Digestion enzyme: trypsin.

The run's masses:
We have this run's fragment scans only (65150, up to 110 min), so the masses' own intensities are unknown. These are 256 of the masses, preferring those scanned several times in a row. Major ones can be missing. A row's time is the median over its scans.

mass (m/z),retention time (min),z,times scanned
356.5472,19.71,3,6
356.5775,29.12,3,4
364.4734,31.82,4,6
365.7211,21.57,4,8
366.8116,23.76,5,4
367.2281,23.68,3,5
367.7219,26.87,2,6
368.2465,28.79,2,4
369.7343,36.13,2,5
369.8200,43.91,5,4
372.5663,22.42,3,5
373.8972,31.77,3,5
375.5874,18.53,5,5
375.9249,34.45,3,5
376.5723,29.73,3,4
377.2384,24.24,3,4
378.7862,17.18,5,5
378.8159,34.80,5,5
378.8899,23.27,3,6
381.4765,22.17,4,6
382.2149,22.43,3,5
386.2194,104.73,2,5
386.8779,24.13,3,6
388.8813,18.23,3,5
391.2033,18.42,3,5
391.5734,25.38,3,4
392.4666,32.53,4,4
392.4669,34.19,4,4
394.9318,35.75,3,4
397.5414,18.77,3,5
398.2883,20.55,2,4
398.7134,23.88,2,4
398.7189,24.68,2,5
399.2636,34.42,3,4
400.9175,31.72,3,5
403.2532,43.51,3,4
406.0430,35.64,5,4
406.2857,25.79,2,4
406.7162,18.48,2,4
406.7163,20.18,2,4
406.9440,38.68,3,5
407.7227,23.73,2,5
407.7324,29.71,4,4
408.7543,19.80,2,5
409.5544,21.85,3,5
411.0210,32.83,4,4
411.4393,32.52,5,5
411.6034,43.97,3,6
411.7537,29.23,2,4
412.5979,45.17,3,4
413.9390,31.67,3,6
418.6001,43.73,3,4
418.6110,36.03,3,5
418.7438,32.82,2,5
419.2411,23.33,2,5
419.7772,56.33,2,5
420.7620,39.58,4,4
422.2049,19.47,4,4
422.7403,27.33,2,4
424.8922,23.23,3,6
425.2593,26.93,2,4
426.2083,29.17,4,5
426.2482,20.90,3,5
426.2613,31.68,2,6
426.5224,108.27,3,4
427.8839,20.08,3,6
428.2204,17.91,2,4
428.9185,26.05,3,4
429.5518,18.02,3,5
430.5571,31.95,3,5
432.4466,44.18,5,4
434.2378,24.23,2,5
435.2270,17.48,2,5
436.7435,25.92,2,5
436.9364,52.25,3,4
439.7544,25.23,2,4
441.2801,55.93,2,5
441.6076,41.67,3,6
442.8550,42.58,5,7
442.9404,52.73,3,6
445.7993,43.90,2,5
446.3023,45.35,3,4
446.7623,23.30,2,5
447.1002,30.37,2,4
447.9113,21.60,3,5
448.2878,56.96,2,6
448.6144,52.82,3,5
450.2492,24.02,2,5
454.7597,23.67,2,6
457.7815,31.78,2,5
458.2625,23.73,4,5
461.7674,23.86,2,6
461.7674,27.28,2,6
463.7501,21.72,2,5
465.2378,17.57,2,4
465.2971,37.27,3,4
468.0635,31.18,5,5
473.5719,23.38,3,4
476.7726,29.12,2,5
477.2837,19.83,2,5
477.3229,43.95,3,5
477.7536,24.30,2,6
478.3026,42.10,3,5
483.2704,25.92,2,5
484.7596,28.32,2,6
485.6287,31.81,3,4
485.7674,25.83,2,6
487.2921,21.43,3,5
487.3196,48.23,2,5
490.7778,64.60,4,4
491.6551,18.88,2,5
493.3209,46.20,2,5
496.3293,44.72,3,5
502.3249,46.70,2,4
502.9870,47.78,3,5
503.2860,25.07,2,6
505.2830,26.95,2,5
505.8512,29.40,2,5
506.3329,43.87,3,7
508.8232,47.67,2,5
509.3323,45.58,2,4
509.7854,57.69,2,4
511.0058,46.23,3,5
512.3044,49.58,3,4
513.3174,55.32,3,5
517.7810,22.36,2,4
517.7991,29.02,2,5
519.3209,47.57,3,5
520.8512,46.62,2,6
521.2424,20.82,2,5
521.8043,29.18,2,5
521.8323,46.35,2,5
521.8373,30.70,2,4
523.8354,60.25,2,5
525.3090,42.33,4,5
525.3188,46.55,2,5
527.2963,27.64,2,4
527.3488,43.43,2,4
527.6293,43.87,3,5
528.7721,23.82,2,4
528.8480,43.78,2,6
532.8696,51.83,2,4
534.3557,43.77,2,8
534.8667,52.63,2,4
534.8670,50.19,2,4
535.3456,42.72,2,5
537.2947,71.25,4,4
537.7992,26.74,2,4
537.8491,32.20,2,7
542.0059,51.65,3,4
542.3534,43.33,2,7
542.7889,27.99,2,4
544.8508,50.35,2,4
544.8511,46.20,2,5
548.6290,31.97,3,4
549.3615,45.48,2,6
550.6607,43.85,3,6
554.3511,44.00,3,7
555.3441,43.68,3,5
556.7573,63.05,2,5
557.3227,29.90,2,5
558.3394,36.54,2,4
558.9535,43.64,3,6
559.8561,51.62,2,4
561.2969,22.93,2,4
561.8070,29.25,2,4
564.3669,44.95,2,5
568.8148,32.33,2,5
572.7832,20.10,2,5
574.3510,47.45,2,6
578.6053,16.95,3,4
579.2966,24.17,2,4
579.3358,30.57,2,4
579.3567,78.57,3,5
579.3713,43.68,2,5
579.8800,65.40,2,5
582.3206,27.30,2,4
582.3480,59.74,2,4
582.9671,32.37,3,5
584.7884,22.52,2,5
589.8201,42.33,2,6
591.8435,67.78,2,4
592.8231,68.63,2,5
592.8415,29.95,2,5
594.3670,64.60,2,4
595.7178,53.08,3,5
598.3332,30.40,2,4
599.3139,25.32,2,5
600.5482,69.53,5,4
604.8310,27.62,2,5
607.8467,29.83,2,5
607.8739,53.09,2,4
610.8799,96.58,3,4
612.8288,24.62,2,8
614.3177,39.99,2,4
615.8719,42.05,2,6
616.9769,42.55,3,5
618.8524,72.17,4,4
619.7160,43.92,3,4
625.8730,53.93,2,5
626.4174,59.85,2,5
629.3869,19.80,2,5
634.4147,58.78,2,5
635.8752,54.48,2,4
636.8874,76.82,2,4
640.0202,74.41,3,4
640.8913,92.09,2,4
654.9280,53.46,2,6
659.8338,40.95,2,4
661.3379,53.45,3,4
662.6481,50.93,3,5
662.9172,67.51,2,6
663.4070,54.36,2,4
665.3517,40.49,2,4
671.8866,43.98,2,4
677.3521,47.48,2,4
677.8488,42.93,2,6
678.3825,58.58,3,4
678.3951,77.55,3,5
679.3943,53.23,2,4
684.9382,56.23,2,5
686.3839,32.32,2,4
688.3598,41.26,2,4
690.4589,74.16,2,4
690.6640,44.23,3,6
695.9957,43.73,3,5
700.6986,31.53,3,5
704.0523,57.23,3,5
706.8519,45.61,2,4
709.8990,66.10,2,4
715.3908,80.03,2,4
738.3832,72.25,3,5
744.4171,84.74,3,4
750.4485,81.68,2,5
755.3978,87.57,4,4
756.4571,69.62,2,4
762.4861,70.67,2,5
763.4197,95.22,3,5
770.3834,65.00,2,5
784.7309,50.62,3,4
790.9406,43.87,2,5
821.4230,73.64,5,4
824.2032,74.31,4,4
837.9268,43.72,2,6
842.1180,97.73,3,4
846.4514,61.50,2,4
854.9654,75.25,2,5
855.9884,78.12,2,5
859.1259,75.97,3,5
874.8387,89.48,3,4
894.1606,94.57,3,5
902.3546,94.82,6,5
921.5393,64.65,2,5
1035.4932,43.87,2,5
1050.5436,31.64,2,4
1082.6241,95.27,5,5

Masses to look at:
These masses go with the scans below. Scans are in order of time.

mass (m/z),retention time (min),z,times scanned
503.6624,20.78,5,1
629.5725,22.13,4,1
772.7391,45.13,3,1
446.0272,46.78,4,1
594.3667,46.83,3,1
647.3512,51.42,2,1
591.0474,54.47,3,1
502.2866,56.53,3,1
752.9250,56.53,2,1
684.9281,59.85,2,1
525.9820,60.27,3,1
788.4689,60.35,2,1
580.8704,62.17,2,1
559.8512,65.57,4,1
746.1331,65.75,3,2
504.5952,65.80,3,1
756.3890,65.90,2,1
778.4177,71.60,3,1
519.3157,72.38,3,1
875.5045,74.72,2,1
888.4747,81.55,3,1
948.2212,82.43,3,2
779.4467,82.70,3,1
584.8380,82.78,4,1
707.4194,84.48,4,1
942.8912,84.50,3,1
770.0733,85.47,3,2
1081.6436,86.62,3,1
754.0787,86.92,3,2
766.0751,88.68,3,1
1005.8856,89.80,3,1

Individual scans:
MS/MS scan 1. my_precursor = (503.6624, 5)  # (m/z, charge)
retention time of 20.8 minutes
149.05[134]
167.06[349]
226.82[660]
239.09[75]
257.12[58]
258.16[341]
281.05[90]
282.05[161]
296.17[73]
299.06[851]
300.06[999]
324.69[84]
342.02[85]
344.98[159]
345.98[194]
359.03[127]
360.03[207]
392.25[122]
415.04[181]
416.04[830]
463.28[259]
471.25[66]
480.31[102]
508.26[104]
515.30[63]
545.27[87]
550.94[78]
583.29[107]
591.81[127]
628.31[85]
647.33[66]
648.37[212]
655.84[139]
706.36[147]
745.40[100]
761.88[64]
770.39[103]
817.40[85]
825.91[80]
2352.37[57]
Identified fragments:
  515.30 y(4)
  258.16 y(4)++
  591.81 y(11)++
  655.84 y(12)++ +Q
  706.36 y(13)++ +T
  471.25 y(13)+++
  770.39 y(14)++ +Q
  392.25 b(1) +(+304.21)-S
  463.28 b(2) +A
  648.37 b(4) +QG
  583.29 y(11)-NH3++
  647.33 y(12)-NH3++
  761.88 y(14)-NH3++
  825.91 y(15)-NH3++
  257.12 internal AQG
Putative peptide: (+304.21)-SAQGAGAQQTQGGGQRPDSRPR (confidence 90%)

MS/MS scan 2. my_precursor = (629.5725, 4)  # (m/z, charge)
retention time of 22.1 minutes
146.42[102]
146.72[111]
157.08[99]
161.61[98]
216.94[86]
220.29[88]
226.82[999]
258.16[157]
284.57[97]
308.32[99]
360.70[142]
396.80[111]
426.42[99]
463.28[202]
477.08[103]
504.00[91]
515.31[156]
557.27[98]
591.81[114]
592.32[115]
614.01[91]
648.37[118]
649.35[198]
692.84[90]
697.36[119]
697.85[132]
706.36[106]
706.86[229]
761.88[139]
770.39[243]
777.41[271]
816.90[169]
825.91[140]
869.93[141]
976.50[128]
Against scan 1, the neutral mass is about 0.99 Da heavier. The peaks in common include that scan's b(2), y(4), y(4)++, y(11)++, y(13)++ and y(14)++. Shifted by that mass: scan 1's b(4) to 649.35.
Identified fragments:
  515.31 y(4)
  258.16 y(4)++
  591.81 y(11)++
  706.36 y(13)++ +TQ
  770.39 y(14)++ +Q
  869.93 y(16)++ +AQ
  463.28 b(2) +(+304.21)-SA
  649.35 b(4) +Q(+0.98)G
  777.41 b(6) +AG
  976.50 b(8) +AQ
  697.36 y(13)-H2O++
  697.85 y(13)-NH3++
  761.88 y(14)-NH3++
  825.91 y(15)-NH3++
  592.32 y(11)++ iso1
Putative peptide: (+304.21)-SAQ(+0.98)GAGAQQTQGGGQRPDSRPR (confidence 90%)

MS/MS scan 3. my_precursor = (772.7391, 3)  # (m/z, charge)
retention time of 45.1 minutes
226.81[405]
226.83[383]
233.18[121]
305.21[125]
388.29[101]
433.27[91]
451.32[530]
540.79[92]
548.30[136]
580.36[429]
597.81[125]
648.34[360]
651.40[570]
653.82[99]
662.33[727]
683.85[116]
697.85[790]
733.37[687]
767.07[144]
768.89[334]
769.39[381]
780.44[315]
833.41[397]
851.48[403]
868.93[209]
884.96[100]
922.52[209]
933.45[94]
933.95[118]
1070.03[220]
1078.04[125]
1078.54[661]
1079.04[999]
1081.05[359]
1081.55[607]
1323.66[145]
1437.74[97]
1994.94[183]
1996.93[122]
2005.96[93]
Identified fragments:
  451.32 y(1) +K(+304.21)
  580.36 y(2) +E
  651.40 y(3) +A
  780.44 y(4) +E
  851.48 y(5) +A
  922.52 y(6) +A
  884.96 y(14)++
  433.27 b(1) +(+304.21)-Q
  548.30 b(2) +D
  540.79 b(7)++
  597.81 b(8)++ +N
  1323.66 b(9) +E
  662.33 b(9)++
  697.85 b(10)++ +A
  733.37 b(11)++ +A
  768.89 b(12)++ +A
  833.41 b(13)++ +E
  868.93 b(14)++ +A
  933.45 b(15)++ +E
  933.95 y(15)-NH3++
  653.82 b(9)-NH3++
  767.07 parent-NH3+++
  305.21 intact tag
  769.39 b(12)++ iso1
Putative peptide: (+304.21)-QDRYAAANEAAAEAEK(+304.21) (confidence 99%)

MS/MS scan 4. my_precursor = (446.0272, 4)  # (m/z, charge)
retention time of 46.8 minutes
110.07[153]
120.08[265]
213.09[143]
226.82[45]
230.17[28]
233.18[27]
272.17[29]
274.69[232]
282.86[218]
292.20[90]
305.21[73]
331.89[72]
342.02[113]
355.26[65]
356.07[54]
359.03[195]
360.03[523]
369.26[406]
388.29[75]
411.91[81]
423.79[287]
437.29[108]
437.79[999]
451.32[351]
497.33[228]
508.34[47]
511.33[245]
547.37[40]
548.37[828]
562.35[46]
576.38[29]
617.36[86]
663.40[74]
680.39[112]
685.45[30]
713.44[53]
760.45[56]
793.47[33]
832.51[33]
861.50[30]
Identified fragments:
  451.32 y(1) +K(+304.21)
  548.37 y(2) +P
  274.69 y(2)++
  663.40 y(3) +D
  760.45 y(4) +P
  369.26 b(1)++ +(+304.21)-K(+304.21)
  437.79 b(2)++ +H
  292.20 b(2)+++
  511.33 b(3)++ +F
  617.36 b(5)++ +PD
  411.91 b(5)+++
  213.09 internal PD
  110.07 imm H
  120.08 imm F
  305.21 intact tag
Putative peptide: (+304.21)-K(+304.21)HFPDPK(+304.21) (confidence 99%)

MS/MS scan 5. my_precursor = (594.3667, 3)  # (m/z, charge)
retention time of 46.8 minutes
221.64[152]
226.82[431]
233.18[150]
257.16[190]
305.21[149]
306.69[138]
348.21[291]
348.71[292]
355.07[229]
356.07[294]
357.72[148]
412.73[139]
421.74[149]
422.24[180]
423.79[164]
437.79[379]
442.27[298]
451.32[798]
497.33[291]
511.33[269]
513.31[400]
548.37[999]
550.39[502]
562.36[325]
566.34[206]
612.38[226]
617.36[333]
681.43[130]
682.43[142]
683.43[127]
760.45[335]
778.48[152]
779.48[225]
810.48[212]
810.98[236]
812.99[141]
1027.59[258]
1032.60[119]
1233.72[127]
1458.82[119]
The same neutral mass as scan 4, at another charge and at about the same time. Recurring here: that scan's b(2)++, b(3)++, b(5)++, y(1), y(2) and y(4).
Identified fragments:
  451.32 y(1) +K(+304.21)
  548.37 y(2) +P
  760.45 y(4) +PD
  437.79 b(2)++ +(+304.21)-K(+304.21)H
  511.33 b(3)++ +F
  1233.72 b(5) +PD
  617.36 b(5)++
  305.21 intact tag
Putative peptide: (+304.21)-K(+304.21)HFPDPK(+304.21) (confidence 90%)

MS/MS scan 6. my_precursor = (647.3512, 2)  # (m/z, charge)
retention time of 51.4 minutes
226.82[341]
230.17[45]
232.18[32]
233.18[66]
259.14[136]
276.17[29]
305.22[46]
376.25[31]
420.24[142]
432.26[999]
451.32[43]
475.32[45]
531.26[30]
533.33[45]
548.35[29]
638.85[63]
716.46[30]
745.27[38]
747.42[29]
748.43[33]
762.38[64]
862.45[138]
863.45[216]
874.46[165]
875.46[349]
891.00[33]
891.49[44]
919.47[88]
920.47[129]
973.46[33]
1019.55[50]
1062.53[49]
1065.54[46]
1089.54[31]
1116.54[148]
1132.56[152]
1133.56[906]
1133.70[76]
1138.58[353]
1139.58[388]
Identified fragments:
  276.17 y(2) +TR
  432.26 y(4) +GV
  874.46 y(8)
  420.24 b(1) +(+304.21)-D
  533.33 b(2) +L
  747.42 b(4) +DV
  862.45 b(5) +D
  919.47 b(6) +G
  259.14 y(2)-NH3
  305.22 intact tag
Putative peptide: (+304.21)-DLDVDGVTR (confidence 99%)

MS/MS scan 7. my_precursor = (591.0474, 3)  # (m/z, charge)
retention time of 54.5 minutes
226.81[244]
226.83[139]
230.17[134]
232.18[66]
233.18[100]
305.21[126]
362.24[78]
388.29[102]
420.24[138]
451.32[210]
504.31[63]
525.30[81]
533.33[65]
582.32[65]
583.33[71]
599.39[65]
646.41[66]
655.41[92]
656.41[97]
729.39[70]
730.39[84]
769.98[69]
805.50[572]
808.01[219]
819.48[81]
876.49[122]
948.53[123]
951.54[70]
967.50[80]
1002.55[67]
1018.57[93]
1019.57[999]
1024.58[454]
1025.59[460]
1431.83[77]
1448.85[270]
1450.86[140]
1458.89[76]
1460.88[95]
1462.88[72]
Identified fragments:
  451.32 y(1) +K(+304.21)
  420.24 b(1) +(+304.21)-D
  533.33 b(2) +I
  646.41 b(3) +L
  305.21 intact tag
Putative peptide: (+304.21)-DILQNK(+304.21)K(+304.21) (confidence 90%)

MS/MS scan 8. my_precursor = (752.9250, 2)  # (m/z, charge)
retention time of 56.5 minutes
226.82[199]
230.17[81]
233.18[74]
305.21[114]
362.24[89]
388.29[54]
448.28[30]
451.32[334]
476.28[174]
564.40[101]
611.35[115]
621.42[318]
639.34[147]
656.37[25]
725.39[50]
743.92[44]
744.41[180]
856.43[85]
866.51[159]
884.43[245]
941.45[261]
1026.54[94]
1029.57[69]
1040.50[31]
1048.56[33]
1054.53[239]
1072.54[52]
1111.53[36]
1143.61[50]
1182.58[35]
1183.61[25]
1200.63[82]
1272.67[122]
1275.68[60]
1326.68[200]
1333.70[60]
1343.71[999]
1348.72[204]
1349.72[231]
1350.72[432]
Identified fragments:
  451.32 y(1) +K(+304.21)
  564.40 y(2) +L
  621.42 y(3) +G
  866.51 y(5) +NM
  1029.57 y(6) +Y
  1143.61 y(7) +N
  362.24 b(1) +(+304.21)-G
  476.28 b(2) +N
  639.34 b(3) +Y
  884.43 b(5) +NM
  941.45 b(6) +G
  1054.53 b(7) +L
  448.28 a(2)
  611.35 a(3)
  856.43 a(5)
  1026.54 a(7)
  743.92 parent-H2O++
  744.41 parent-NH3++
  305.21 intact tag
Putative peptide: (+304.21)-GNYNMGLK(+304.21) (confidence 99%)

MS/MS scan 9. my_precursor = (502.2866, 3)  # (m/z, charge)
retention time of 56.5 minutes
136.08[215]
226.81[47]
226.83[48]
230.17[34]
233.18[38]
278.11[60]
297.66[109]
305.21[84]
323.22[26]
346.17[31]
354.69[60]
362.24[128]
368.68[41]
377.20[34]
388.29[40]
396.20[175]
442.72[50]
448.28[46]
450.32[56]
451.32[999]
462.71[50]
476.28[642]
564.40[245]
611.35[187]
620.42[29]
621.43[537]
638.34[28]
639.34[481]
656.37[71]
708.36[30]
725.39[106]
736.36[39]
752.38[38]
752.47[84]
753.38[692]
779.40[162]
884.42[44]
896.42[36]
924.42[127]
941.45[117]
Same neutral mass as scan 8, in a different charge state and at about the same time. Recurring here: that scan's b(1), b(2), b(3), b(5), b(6), y(1), y(2) and y(3).
Identified fragments:
  451.32 y(1) +K(+304.21)
  564.40 y(2) +L
  621.43 y(3) +G
  752.47 y(4) +M
  362.24 b(1) +(+304.21)-G
  476.28 b(2) +N
  639.34 b(3) +Y
  753.38 b(4) +N
  884.42 b(5) +M
  941.45 b(6) +G
  736.36 b(4)-NH3
  924.42 b(6)-NH3
  448.28 a(2)
  611.35 a(3)
  725.39 a(4)
  278.11 internal NY
  136.08 imm Y
  305.21 intact tag
Putative peptide: (+304.21)-GNYNMGLK(+304.21) (confidence 99%)

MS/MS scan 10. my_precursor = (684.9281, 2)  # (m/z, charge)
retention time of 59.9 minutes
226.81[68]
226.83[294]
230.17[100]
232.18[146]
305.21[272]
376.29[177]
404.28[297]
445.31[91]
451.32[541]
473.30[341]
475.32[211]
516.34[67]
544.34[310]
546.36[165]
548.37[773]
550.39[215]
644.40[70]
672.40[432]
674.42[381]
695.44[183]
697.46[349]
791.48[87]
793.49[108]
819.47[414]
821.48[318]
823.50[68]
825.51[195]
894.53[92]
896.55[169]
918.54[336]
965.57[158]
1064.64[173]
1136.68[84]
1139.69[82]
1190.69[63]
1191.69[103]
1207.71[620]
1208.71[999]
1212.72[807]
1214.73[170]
Identified fragments:
  451.32 y(1) +K(+304.21)
  548.37 y(2) +P
  695.44 y(3) +F
  823.50 y(4) +Q
  894.53 y(5) +A
  965.57 y(6) +A
  404.28 b(1) +(+304.21)-V
  475.32 b(2) +A
  546.36 b(3) +A
  674.42 b(4) +Q
  821.48 b(5) +F
  918.54 b(6) +P
  376.29 a(1)
  793.49 a(5)
  305.21 intact tag
Putative peptide: (+304.21)-VAAQFPK(+304.21) (confidence 95%)

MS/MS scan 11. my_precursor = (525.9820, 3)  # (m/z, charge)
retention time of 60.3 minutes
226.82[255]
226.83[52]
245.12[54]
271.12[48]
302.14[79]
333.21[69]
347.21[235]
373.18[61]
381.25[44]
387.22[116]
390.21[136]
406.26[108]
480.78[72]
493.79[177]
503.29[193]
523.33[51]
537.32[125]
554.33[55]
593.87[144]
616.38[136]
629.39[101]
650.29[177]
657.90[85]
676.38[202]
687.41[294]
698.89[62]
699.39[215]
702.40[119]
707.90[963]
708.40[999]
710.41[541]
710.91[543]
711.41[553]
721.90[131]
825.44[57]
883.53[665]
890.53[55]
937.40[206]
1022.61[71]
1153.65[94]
Identified fragments:
  390.21 y(4)
  503.29 y(5) +L
  616.38 y(6) +I
  687.41 y(7) +A
  883.53 y(9) +PV
  406.26 b(1) +(+304.21)-T
  347.21 b(3)++ +MR
  480.78 b(6)++ +PVA
  537.32 b(7)++ +I
  593.87 b(8)++ +L
  629.39 b(9)++ +A
  657.90 b(10)++ +G
  245.12 y(2)-NH3
  302.14 y(3)-NH3
  373.18 y(4)-NH3
  1022.61 y(10)-NH3
  1153.65 y(11)-NH3
  676.38 b(3)-NH3
  387.22 b(4)-NH3++
  381.25 internal PVAI
Putative peptide: (+304.21)-TMRPVAILAGSR (confidence 99%)

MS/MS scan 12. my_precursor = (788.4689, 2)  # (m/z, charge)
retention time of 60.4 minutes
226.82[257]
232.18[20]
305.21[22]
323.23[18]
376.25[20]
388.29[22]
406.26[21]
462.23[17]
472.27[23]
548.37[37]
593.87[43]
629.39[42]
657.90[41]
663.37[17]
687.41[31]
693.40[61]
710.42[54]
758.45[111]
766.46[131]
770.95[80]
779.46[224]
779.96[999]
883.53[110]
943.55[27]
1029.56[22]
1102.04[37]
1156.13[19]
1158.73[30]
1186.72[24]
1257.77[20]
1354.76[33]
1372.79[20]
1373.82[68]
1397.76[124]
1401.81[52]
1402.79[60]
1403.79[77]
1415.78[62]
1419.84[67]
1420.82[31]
The same neutral mass as scan 11, at another charge and at about the same time. Shared peaks include scan 11's b(1), b(8)++, b(9)++, b(10)++, y(7) and y(9).
Identified fragments:
  687.41 y(7)
  883.53 y(9) +PV
  406.26 b(1) +(+304.21)-T
  693.40 b(3) +MR
  1186.72 b(8)
  593.87 b(8)++
  1257.77 b(9) +A
  629.39 b(9)++
  657.90 b(10)++ +G
  1401.81 b(11) +S
  943.55 b(6)-NH3
  472.27 b(6)-NH3++
  1158.73 a(8)
  1373.82 a(11)
  779.46 parent-H2O++
  779.96 parent-NH3++
  305.21 intact tag
Putative peptide: (+304.21)-TMRPVAILAGSR (confidence 99%)

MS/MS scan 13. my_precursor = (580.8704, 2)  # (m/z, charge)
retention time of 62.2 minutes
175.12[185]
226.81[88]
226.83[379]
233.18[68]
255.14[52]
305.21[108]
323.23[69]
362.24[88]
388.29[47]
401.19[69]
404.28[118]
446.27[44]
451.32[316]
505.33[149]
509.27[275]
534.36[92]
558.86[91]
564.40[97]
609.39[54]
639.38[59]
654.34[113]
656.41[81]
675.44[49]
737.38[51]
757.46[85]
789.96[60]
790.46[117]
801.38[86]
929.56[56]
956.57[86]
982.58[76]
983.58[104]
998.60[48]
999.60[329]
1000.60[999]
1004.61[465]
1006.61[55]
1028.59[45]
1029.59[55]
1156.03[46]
Identified fragments:
  175.12 y(1) +R
  446.27 y(4) +GTL
  656.41 y(6) +PL
  757.46 y(7) +T
  404.28 b(1) +(+304.21)-V
  505.33 b(2) +T
  639.38 y(6)-NH3
  305.21 intact tag
Putative peptide: (+304.21)-VTPLGTLR (confidence 90%)

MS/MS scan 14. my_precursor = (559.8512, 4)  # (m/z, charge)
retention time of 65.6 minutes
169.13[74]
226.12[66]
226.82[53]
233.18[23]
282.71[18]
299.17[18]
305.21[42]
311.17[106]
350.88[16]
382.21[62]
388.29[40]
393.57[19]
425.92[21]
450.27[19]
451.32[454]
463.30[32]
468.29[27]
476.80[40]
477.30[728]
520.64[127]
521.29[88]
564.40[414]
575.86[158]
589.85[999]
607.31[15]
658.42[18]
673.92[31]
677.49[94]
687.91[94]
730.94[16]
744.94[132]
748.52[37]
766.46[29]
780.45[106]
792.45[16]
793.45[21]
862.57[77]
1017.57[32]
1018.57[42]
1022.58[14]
Identified fragments:
  451.32 y(1) +K(+304.21)
  564.40 y(2) +L
  282.71 y(2)++
  677.49 y(3) +L
  748.52 y(4) +A
  862.57 y(5) +N
  521.29 b(2) +(+304.21)-TD
  477.30 b(3)++ +K(+304.21)
  589.85 b(5)++ +PQ
  687.91 b(7)++ +PV
  744.94 b(8)++ +N
  780.45 b(9)++ +A
  468.29 b(3)-H2O++
  226.12 internal PQ
  299.17 internal NAL
  311.17 internal PVN
  382.21 internal PVNA
  607.31 internal PQPVNA
  658.42 internal K(+304.21)PQ
  305.21 intact tag
Putative peptide: (+304.21)-TDK(+304.21)PQPVNALLK(+304.21) (confidence 99%)

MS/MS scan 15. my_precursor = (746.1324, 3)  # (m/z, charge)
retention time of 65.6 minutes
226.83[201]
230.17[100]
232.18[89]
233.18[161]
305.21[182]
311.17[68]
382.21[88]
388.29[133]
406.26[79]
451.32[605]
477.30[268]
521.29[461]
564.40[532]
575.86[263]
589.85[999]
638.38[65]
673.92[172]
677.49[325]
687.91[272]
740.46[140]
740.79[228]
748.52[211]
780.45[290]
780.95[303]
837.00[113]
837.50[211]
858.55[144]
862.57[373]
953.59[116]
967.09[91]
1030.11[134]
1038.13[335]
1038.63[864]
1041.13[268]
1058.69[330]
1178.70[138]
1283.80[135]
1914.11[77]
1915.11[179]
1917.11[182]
Same neutral mass as scan 14, at another charge and at about the same time. Shared peaks include that scan's b(5)++, b(7)++, b(9)++, y(1), y(2), y(3), y(4) and y(5).
Identified fragments:
  451.32 y(1) +K(+304.21)
  564.40 y(2) +L
  677.49 y(3) +L
  748.52 y(4) +A
  862.57 y(5) +N
  1058.69 y(7) +PV
  1283.80 y(9) +PQ
  858.55 y(10)++ +K(+304.21)
  406.26 b(1) +(+304.21)-T
  521.29 b(2) +D
  953.59 b(3) +K(+304.21)
  477.30 b(3)++
  1178.70 b(5) +PQ
  589.85 b(5)++
  638.38 b(6)++ +P
  687.91 b(7)++ +V
  780.45 b(9)++ +NA
  837.00 b(10)++ +L
  740.46 parent-NH3+++
  311.17 internal PVN
  382.21 internal PVNA
  305.21 intact tag
  740.79 parent-NH3+++ iso1
  780.95 b(9)++ iso1
  837.50 b(10)++ iso1
Putative peptide: (+304.21)-TDK(+304.21)PQPVNALLK(+304.21) (confidence 99%)

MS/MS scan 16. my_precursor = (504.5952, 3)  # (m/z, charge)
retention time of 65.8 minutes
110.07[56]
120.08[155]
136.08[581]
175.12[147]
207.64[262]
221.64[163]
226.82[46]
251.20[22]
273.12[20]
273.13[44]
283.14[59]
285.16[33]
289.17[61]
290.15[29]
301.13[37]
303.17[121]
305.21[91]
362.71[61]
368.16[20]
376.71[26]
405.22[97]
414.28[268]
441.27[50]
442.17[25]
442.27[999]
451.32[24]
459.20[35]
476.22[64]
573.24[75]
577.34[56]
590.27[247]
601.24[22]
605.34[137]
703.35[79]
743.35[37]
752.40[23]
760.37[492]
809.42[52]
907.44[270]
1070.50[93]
Identified fragments:
  175.12 y(1) +R
  290.15 y(2) +D
  476.22 y(3) +W
  590.27 y(4) +N
  703.35 y(5) +I
  760.37 y(6) +G
  907.44 y(7) +F
  1070.50 y(8) +Y
  442.27 b(1) +(+304.21)-H
  221.64 b(1)++
  605.34 b(2) +Y
  303.17 b(2)++
  752.40 b(3) +F
  376.71 b(3)++
  809.42 b(4) +G
  405.22 b(4)++
  273.12 y(2)-NH3
  459.20 y(3)-NH3
  573.24 y(4)-NH3
  743.35 y(6)-NH3
  414.28 a(1)
  577.34 a(2)
  273.13 internal NW-CO
  285.16 internal GIN
  301.13 internal NW
  368.16 internal YFG
  110.07 imm H
  120.08 imm F
  136.08 imm Y
  305.21 intact tag
Putative peptide: (+304.21)-HYFGINWDR (confidence 99%)

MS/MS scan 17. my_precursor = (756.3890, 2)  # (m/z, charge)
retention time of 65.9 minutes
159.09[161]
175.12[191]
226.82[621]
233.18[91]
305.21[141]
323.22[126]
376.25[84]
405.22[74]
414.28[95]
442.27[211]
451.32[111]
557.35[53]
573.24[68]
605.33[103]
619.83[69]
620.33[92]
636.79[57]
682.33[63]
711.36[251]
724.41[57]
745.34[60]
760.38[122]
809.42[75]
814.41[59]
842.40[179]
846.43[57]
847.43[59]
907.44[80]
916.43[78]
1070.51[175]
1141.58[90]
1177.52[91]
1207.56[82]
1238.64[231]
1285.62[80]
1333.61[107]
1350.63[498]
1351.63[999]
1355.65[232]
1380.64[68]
Same neutral mass as scan 16, at another charge and at about the same time. The peaks in common include scan 16's b(1), b(2), b(4), b(4)++, y(1), y(6), y(7) and y(8).
Identified fragments:
  175.12 y(1) +R
  760.38 y(6)
  907.44 y(7) +F
  1070.51 y(8) +Y
  442.27 b(1) +(+304.21)-H
  605.33 b(2) +Y
  809.42 b(4) +FG
  405.22 b(4)++
  573.24 y(4)-NH3
  414.28 a(1)
  724.41 a(3)
  159.09 imm W
  305.21 intact tag
Putative peptide: (+304.21)-HYFGINWDR (confidence 99%)

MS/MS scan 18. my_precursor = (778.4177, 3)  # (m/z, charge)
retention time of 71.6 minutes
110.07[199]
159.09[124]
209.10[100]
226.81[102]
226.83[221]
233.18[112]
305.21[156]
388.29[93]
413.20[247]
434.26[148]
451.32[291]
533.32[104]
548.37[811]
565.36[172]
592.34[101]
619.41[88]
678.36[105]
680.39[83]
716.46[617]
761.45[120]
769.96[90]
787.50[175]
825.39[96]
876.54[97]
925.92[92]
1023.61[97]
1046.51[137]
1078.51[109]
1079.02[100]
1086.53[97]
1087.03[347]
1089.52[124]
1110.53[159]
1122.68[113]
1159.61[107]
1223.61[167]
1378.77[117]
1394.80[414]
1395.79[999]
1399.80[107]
Identified fragments:
  451.32 y(1) +K(+304.21)
  548.37 y(2) +P
  619.41 y(3) +A
  716.46 y(4) +P
  787.50 y(5) +A
  678.36 b(3) +(+304.21)-C(+57.02)VN
  825.39 b(4) +M(+15.99)
  1110.53 b(7) +VAD
  1223.61 b(8) +L
  1159.61 b(8)-CH4SO
  110.07 imm H
  159.09 imm W
  305.21 intact tag
Putative peptide: (+304.21)-C(+57.02)VNM(+15.99)VADLWHAPAPK(+304.21) (confidence 99%)
Probably mixed in: (+304.21)-EVFGPVLHVVR (2+), giving b(2) 533.32, b(3) 680.39, y(8) 876.54, y(9) 1023.61, y(10) 1122.68

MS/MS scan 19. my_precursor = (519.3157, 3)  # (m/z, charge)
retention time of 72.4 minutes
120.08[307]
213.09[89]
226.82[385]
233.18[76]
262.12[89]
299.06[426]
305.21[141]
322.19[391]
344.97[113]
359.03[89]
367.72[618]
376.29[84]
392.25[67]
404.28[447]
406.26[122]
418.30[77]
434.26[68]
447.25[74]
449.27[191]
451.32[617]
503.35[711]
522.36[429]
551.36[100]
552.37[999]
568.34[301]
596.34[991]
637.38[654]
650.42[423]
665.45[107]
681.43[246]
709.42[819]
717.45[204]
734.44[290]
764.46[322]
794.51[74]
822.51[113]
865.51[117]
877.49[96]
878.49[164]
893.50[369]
Identified fragments: none
Putative peptide: no reliable match

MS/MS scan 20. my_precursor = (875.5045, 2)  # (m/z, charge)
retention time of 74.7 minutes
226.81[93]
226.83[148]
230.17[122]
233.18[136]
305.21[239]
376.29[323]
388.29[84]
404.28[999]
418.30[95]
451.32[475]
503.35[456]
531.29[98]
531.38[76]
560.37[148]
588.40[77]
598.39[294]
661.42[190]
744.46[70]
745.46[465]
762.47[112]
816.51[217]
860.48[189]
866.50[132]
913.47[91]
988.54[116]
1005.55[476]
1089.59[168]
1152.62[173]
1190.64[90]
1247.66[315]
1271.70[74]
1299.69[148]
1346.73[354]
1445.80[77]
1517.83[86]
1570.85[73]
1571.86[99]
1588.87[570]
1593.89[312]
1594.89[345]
Identified fragments:
  451.32 y(1) +K(+304.21)
  598.39 y(2) +F
  745.46 y(3) +F
  860.48 y(4) +D
  988.54 y(5) +Q
  1089.59 y(6) +T
  1190.64 y(7) +T
  1247.66 y(8) +G
  1346.73 y(9) +V
  404.28 b(1) +(+304.21)-V
  503.35 b(2) +V
  560.37 b(3) +G
  661.42 b(4) +T
  762.47 b(5) +T
  1005.55 b(7) +QD
  1152.62 b(8) +F
  1299.69 b(9) +F
  744.46 b(5)-H2O
  376.29 a(1)
  1271.70 a(9)
  866.50 parent-H2O++
  305.21 intact tag
Putative peptide: (+304.21)-VVGTTQDFFK(+304.21) (confidence 99%)

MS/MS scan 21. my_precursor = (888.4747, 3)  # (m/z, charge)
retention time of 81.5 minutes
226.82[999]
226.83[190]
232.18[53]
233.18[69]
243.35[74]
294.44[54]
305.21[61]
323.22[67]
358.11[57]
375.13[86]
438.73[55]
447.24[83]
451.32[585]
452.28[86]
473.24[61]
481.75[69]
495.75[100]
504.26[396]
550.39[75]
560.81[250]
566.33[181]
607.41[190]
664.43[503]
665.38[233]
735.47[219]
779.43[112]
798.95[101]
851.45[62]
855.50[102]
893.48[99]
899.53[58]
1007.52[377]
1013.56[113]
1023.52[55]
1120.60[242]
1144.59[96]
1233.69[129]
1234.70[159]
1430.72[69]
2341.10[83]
Identified fragments:
  451.32 y(1) +K(+304.21)
  550.39 y(2) +V
  607.41 y(3) +G
  664.43 y(4) +G
  735.47 y(5) +A
  1013.56 y(7) +DY
  1144.59 y(8) +M
  1430.72 y(11) +SAQ
  452.28 b(1) +(+304.21)-F
  566.33 b(2) +N
  779.43 b(4) +VN
  893.48 b(5) +N
  1007.52 b(6) +N
  1120.60 b(7) +I
  1233.69 b(8) +I
  375.13 internal QMD
  305.21 intact tag
  1234.70 b(8) iso1
Putative peptide: (+304.21)-FNVNNNIISAQMDYAGGVK(+304.21) (confidence 99%)

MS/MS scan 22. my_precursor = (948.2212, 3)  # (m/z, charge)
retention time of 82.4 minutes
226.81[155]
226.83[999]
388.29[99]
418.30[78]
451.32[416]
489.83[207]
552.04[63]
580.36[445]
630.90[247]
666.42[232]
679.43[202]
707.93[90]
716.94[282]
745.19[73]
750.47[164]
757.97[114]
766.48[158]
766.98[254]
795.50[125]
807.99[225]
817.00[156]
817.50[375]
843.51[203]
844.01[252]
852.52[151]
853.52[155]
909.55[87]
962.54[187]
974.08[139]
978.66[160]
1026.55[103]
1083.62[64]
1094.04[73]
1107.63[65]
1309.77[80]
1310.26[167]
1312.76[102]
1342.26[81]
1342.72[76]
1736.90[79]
Identified fragments:
  451.32 y(1) +K(+304.21)
  580.36 y(2) +E
  679.43 y(3) +V
  750.47 y(4) +A
  1026.55 y(6) +EM(+15.99)
  418.30 b(1) +(+304.21)-L
  978.66 b(3) +K(+304.21)Q
  489.83 b(3)++
  630.90 b(6)++ +PAN
  666.42 b(7)++ +A
  716.94 b(8)++ +T
  766.48 b(9)++ +V
  817.00 b(10)++ +T
  852.52 b(11)++ +A
  962.54 y(6)-CH4SO
  707.93 b(8)-H2O++
  807.99 b(10)-H2O++
  843.51 b(11)-H2O++
  844.01 b(11)-NH3++
  766.98 b(9)++ iso1
Putative peptide: (+304.21)-LK(+304.21)QPANATVTAIEM(+15.99)AVEK(+304.21) (confidence 99%)

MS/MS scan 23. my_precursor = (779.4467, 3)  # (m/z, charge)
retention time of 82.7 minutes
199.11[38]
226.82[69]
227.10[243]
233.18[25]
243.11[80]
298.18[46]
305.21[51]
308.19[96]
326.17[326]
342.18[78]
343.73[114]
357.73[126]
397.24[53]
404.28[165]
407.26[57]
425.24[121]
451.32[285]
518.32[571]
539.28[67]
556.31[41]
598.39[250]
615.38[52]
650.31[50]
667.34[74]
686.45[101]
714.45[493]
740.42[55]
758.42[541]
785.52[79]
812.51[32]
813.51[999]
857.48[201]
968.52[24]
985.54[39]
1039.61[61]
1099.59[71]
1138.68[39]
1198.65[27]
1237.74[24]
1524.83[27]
Identified fragments:
  451.32 y(1) +K(+304.21)
  598.39 y(2) +F
  758.42 y(3) +C(+57.02)
  857.48 y(4) +V
  985.54 y(5) +Q
  1099.59 y(6) +N
  1198.65 y(7) +V
  404.28 b(1) +(+304.21)-V
  518.32 b(2) +N
  615.38 b(3) +P
  714.45 b(4) +V
  813.51 b(5) +V
  1039.61 b(7) +PE
  1138.68 b(8) +V
  1237.74 b(9) +V
  968.52 y(5)-NH3
  686.45 a(4)
  785.52 a(5)
  199.11 internal PE-CO
  227.10 internal PE
  243.11 internal NQ
  326.17 internal VPE
  342.18 internal VNQ
  425.24 internal VVPE
  539.28 internal PEVVN
  667.34 internal PEVVNQ
  305.21 intact tag
Putative peptide: (+304.21)-VNPVVPEVVNQVC(+57.02)FK(+304.21) (confidence 99%)

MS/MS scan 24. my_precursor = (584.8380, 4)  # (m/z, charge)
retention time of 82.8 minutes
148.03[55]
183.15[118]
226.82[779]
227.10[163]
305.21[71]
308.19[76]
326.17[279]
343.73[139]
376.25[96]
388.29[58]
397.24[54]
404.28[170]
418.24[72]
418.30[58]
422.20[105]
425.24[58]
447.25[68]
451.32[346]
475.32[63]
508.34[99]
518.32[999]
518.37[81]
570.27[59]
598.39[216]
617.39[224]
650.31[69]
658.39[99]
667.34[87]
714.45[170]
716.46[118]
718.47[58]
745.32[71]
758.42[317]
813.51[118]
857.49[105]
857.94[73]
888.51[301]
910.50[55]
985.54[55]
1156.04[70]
Same neutral mass as scan 23, in a different charge state and at about the same time. The peaks in common include scan 23's b(2), b(4), b(5), y(1), y(2), y(3), y(4) and y(5).
Identified fragments:
  451.32 y(1) +K(+304.21)
  598.39 y(2) +F
  758.42 y(3) +C(+57.02)
  857.49 y(4) +V
  985.54 y(5) +Q
  404.28 b(1) +(+304.21)-V
  518.32 b(2) +N
  714.45 b(4) +PV
  813.51 b(5) +V
  326.17 internal VPE
  425.24 internal VVPE
  667.34 internal PEVVNQ
  305.21 intact tag
Putative peptide: (+304.21)-VNPVVPEVVNQVC(+57.02)FK(+304.21) (confidence 99%)

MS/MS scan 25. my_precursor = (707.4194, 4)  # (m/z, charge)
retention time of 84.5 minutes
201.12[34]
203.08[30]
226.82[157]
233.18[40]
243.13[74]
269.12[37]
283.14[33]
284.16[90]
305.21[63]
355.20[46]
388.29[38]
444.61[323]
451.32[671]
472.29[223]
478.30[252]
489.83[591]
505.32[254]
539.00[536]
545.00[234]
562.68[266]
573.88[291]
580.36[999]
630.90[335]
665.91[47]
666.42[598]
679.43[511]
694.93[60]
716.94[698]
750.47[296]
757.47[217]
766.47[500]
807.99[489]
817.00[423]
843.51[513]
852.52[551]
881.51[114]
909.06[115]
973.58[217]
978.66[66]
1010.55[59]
Compared with scan 22, this peptide measures about 15.99 Da lighter. The peaks in common include that scan's b(8)++, b(9)++, b(10)++, b(11)++, y(1), y(2), y(3) and y(4). Shifted by that mass: scan 22's y(6) to 1010.55.
Identified fragments:
  451.32 y(1) +K(+304.21)
  580.36 y(2) +E
  679.43 y(3) +V
  750.47 y(4) +A
  881.51 y(5) +M
  1010.55 y(6) +E
  978.66 b(3) +(+304.21)-LK(+304.21)Q
  489.83 b(3)++
  573.88 b(5)++ +PA
  630.90 b(6)++ +N
  666.42 b(7)++ +A
  716.94 b(8)++ +T
  766.47 b(9)++ +V
  817.00 b(10)++ +T
  852.52 b(11)++ +A
  909.06 b(12)++ +I
  973.58 b(13)++ +E
  757.47 b(9)-H2O++
  807.99 b(10)-H2O++
  843.51 b(11)-H2O++
  201.12 internal TV
  203.08 internal MA
  243.13 internal IE
  283.14 internal PAN
  305.21 intact tag
Putative peptide: (+304.21)-LK(+304.21)QPANATVTAIEMAVEK(+304.21) (confidence 99%)

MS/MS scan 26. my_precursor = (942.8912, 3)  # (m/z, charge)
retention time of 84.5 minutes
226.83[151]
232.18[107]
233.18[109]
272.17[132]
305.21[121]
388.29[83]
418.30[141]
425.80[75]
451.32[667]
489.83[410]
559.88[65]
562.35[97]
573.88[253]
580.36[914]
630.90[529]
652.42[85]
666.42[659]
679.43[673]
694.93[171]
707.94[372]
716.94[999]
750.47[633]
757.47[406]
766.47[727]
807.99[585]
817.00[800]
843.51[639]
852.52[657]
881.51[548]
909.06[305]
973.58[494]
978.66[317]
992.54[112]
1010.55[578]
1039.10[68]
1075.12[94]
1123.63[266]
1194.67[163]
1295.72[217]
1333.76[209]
Same neutral mass as scan 25, at another charge and at about the same time. Recurring here: scan 25's b(12)++, b(13)++, y(1), y(2), y(3), y(4), y(5) and y(6).
Identified fragments:
  451.32 y(1) +K(+304.21)
  580.36 y(2) +E
  679.43 y(3) +V
  750.47 y(4) +A
  881.51 y(5) +M
  1010.55 y(6) +E
  1123.63 y(7) +I
  1194.67 y(8) +A
  1295.72 y(9) +T
  418.30 b(1) +(+304.21)-L
  425.80 b(2)++ +K(+304.21)
  978.66 b(3) +Q
  489.83 b(3)++
  573.88 b(5)++ +PA
  630.90 b(6)++ +N
  666.42 b(7)++ +A
  716.94 b(8)++ +T
  766.47 b(9)++ +V
  817.00 b(10)++ +T
  852.52 b(11)++ +A
  909.06 b(12)++ +I
  973.58 b(13)++ +E
  1039.10 b(14)++ +M
  562.35 y(2)-H2O
  992.54 y(6)-H2O
  707.94 b(8)-H2O++
  757.47 b(9)-H2O++
  807.99 b(10)-H2O++
  843.51 b(11)-H2O++
  305.21 intact tag
Putative peptide: (+304.21)-LK(+304.21)QPANATVTAIEMAVEK(+304.21) (confidence 99%)

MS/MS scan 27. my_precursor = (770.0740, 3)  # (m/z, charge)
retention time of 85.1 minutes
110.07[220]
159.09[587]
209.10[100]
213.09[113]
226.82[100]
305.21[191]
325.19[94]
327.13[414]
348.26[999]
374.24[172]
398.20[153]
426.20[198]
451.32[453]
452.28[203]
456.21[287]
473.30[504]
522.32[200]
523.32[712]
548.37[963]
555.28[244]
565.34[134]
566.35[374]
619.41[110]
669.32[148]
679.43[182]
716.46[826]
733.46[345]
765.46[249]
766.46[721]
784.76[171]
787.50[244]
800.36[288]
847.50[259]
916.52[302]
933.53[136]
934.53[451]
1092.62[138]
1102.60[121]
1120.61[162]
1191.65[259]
Compared with scan 18, this peptide measures about 25.03 Da lighter. The peaks in common include scan 18's y(1), y(2), y(3), y(4) and y(5). Moved by the same mass: that scan's b(4) to 800.36.
Identified fragments:
  451.32 y(1) +K(+304.21)
  548.37 y(2) +P
  619.41 y(3) +A
  716.46 y(4) +P
  787.50 y(5) +A
  456.21 b(1) +(+304.21)-C(+47.98)
  555.28 b(2) +V
  669.32 b(3) +N
  800.36 b(4) +M
  110.07 imm H
  159.09 imm W
  305.21 intact tag
Putative peptide: (+304.21)-C(+47.98)VNMVADLWHAPAPK(+304.21) (confidence 90%)

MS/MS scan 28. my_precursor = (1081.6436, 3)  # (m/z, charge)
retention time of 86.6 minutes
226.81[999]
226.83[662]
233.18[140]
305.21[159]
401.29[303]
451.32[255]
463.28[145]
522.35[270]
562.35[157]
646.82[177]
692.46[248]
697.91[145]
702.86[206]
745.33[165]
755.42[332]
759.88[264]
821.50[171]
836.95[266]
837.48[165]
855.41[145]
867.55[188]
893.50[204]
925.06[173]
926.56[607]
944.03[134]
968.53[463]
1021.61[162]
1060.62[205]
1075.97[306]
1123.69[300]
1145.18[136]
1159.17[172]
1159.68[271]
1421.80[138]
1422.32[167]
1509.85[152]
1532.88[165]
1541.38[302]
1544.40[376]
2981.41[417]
Identified fragments:
  401.29 y(3) +LLR
  926.56 y(8)
  867.55 y(12)++
  925.06 y(13)++ +D
  1060.62 y(16)++ +GVD
  463.28 b(2) +(+304.21)-SA
  1123.69 b(5) +LK(+304.21)D
  562.35 b(5)++
  697.91 b(8)++ +GVD
  1509.85 b(9) +D
  755.42 b(9)++
  836.95 b(10)++ +Y
  893.50 b(11)++ +I
  1159.17 b(13)++ +VK(+304.21)
  1075.97 parent-NH3+++
  305.21 intact tag
  1159.68 b(13)++ iso1
Putative peptide: (+304.21)-SALK(+304.21)DGVDDYIVK(+304.21)PVTLDLLR (confidence 90%)

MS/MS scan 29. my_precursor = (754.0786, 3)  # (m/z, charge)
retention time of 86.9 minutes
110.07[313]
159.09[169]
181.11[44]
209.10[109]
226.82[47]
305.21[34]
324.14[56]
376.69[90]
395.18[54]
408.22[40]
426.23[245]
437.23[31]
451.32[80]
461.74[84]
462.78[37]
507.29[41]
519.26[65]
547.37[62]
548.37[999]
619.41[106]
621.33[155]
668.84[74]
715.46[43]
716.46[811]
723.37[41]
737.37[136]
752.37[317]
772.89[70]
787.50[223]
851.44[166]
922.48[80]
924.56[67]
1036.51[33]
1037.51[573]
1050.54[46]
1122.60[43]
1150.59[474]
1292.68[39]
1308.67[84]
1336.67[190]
Against scan 27, the neutral mass is about 47.99 Da lighter. The peaks in common include that scan's y(1), y(2), y(3), y(4) and y(5). Shifted by that mass: scan 27's b(1) to 408.22, b(2) to 507.29, b(3) to 621.33, b(4) to 752.37.
Identified fragments:
  451.32 y(1) +K(+304.21)
  548.37 y(2) +P
  619.41 y(3) +A
  716.46 y(4) +P
  787.50 y(5) +A
  924.56 y(6) +H
  462.78 y(6)++
  408.22 b(1) +(+304.21)-C
  507.29 b(2) +V
  621.33 b(3) +N
  752.37 b(4) +M
  851.44 b(5) +V
  922.48 b(6) +A
  1037.51 b(7) +D
  1150.59 b(8) +L
  1336.67 b(9) +W
  737.37 b(10)++ +H
  772.89 b(11)++ +A
  1122.60 a(8)
  1308.67 a(9)
  181.11 internal HA-CO
  209.10 internal HA
  324.14 internal WH
  395.18 internal WHA
  437.23 internal LWH
  110.07 imm H
  159.09 imm W
  305.21 intact tag
Putative peptide: (+304.21)-CVNMVADLWHAPAPK(+304.21) (confidence 99%)

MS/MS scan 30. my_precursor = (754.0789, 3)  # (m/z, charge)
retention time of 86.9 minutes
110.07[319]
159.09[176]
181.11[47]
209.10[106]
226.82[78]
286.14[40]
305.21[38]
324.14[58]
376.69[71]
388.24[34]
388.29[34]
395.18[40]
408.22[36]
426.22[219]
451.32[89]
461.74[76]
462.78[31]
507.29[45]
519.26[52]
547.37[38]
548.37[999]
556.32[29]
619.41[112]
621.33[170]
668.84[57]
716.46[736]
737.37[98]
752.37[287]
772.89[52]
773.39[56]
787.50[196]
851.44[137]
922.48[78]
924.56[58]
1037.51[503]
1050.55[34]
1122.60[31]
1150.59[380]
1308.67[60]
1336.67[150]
Same precursor as scan 29 and at about the same time. Recurring here: scan 29's b(11)++, y(1), y(2), y(3), y(4), y(5), y(6) and y(6)++.
Identified fragments:
  451.32 y(1) +K(+304.21)
  548.37 y(2) +P
  619.41 y(3) +A
  716.46 y(4) +P
  787.50 y(5) +A
  924.56 y(6) +H
  462.78 y(6)++
  408.22 b(1) +(+304.21)-C
  507.29 b(2) +V
  621.33 b(3) +N
  752.37 b(4) +M
  851.44 b(5) +V
  922.48 b(6) +A
  1037.51 b(7) +D
  1150.59 b(8) +L
  1336.67 b(9) +W
  737.37 b(10)++ +H
  772.89 b(11)++ +A
  1122.60 a(8)
  1308.67 a(9)
  181.11 internal HA-CO
  209.10 internal HA
  286.14 internal VAD
  324.14 internal WH
  395.18 internal WHA
  110.07 imm H
  159.09 imm W
  305.21 intact tag
  773.39 b(11)++ iso1
Putative peptide: (+304.21)-CVNMVADLWHAPAPK(+304.21) (confidence 99%)

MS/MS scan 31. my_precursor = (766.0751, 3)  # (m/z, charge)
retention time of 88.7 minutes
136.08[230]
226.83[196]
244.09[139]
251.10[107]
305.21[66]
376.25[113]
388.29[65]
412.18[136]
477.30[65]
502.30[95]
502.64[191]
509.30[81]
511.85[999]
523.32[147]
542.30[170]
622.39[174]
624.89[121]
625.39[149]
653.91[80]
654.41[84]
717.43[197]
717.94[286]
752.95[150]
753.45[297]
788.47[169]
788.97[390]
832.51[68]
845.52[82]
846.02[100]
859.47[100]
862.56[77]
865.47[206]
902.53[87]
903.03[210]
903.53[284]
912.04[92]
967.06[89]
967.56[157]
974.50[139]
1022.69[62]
Identified fragments:
  542.30 y(5)
  859.47 y(8) +GFL
  974.50 y(9) +D
  376.25 b(1) +(+304.21)-A
  523.32 b(2) +F
  622.39 b(3) +V
  865.47 b(5) +DQ
  305.21 intact tag
Putative peptide: (+304.21)-AFVDQINMVDGFLPAQAR (confidence 90%)

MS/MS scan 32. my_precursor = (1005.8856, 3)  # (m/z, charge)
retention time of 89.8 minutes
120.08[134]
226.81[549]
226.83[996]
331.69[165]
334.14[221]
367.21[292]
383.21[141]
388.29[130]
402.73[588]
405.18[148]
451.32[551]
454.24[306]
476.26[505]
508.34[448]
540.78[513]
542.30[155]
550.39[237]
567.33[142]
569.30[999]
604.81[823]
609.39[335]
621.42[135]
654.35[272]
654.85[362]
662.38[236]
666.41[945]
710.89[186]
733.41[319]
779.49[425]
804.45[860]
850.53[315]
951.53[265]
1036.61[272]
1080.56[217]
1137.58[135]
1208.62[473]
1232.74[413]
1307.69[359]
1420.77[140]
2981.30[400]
Identified fragments:
  451.32 y(1) +K(+304.21)
  508.34 y(2) +G
  609.39 y(3) +T
  666.41 y(4) +G
  779.49 y(5) +I
  850.53 y(6) +A
  1036.61 y(7) +W
  1232.74 y(9) +PV
  662.38 b(4)
  733.41 b(5) +A
  804.45 b(6) +A
  951.53 b(7) +F
  1080.56 b(8) +E
  1137.58 b(9) +G
  1208.62 b(10) +A
  1307.69 b(11) +V
  1420.77 b(12) +I
  334.14 internal FEG
  383.21 internal PVW
  405.18 internal AFEG
  454.24 internal PVWA
  567.33 internal PVWAI
  120.08 imm F
Putative peptide: (+304.21)-TQGAAAFEGAVIAYEPVWAIGTGK(+304.21) (confidence 99%)

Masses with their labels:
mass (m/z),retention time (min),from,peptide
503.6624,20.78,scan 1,(+304.21)-SAQGAGAQQTQGGGQRPDSRPR
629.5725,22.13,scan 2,(+304.21)-SAQ(+0.98)GAGAQQTQGGGQRPDSRPR
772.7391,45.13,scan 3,(+304.21)-QDRYAAANEAAAEAEK(+304.21)
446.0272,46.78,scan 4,(+304.21)-K(+304.21)HFPDPK(+304.21)
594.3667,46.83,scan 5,(+304.21)-K(+304.21)HFPDPK(+304.21)
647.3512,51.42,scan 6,(+304.21)-DLDVDGVTR
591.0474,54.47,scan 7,(+304.21)-DILQNK(+304.21)K(+304.21)
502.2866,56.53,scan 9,(+304.21)-GNYNMGLK(+304.21)
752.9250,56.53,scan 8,(+304.21)-GNYNMGLK(+304.21)
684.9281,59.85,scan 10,(+304.21)-VAAQFPK(+304.21)
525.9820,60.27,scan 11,(+304.21)-TMRPVAILAGSR
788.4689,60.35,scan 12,(+304.21)-TMRPVAILAGSR
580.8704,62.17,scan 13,(+304.21)-VTPLGTLR
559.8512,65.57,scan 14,(+304.21)-TDK(+304.21)PQPVNALLK(+304.21)
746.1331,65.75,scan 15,(+304.21)-TDK(+304.21)PQPVNALLK(+304.21)
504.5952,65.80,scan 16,(+304.21)-HYFGINWDR
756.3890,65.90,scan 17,(+304.21)-HYFGINWDR
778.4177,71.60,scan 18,(+304.21)-C(+57.02)VNM(+15.99)VADLWHAPAPK(+304.21)
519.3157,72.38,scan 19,unlabelled
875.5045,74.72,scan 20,(+304.21)-VVGTTQDFFK(+304.21)
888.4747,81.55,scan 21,(+304.21)-FNVNNNIISAQMDYAGGVK(+304.21)
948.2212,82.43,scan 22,(+304.21)-LK(+304.21)QPANATVTAIEM(+15.99)AVEK(+304.21)
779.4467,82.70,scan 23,(+304.21)-VNPVVPEVVNQVC(+57.02)FK(+304.21)
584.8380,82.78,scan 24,(+304.21)-VNPVVPEVVNQVC(+57.02)FK(+304.21)
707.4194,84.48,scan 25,(+304.21)-LK(+304.21)QPANATVTAIEMAVEK(+304.21)
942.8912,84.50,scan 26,(+304.21)-LK(+304.21)QPANATVTAIEMAVEK(+304.21)
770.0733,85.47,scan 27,(+304.21)-C(+47.98)VNMVADLWHAPAPK(+304.21)
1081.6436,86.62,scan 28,(+304.21)-SALK(+304.21)DGVDDYIVK(+304.21)PVTLDLLR
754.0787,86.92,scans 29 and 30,(+304.21)-CVNMVADLWHAPAPK(+304.21)
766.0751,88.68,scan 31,(+304.21)-AFVDQINMVDGFLPAQAR
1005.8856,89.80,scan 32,(+304.21)-TQGAAAFEGAVIAYEPVWAIGTGK(+304.21)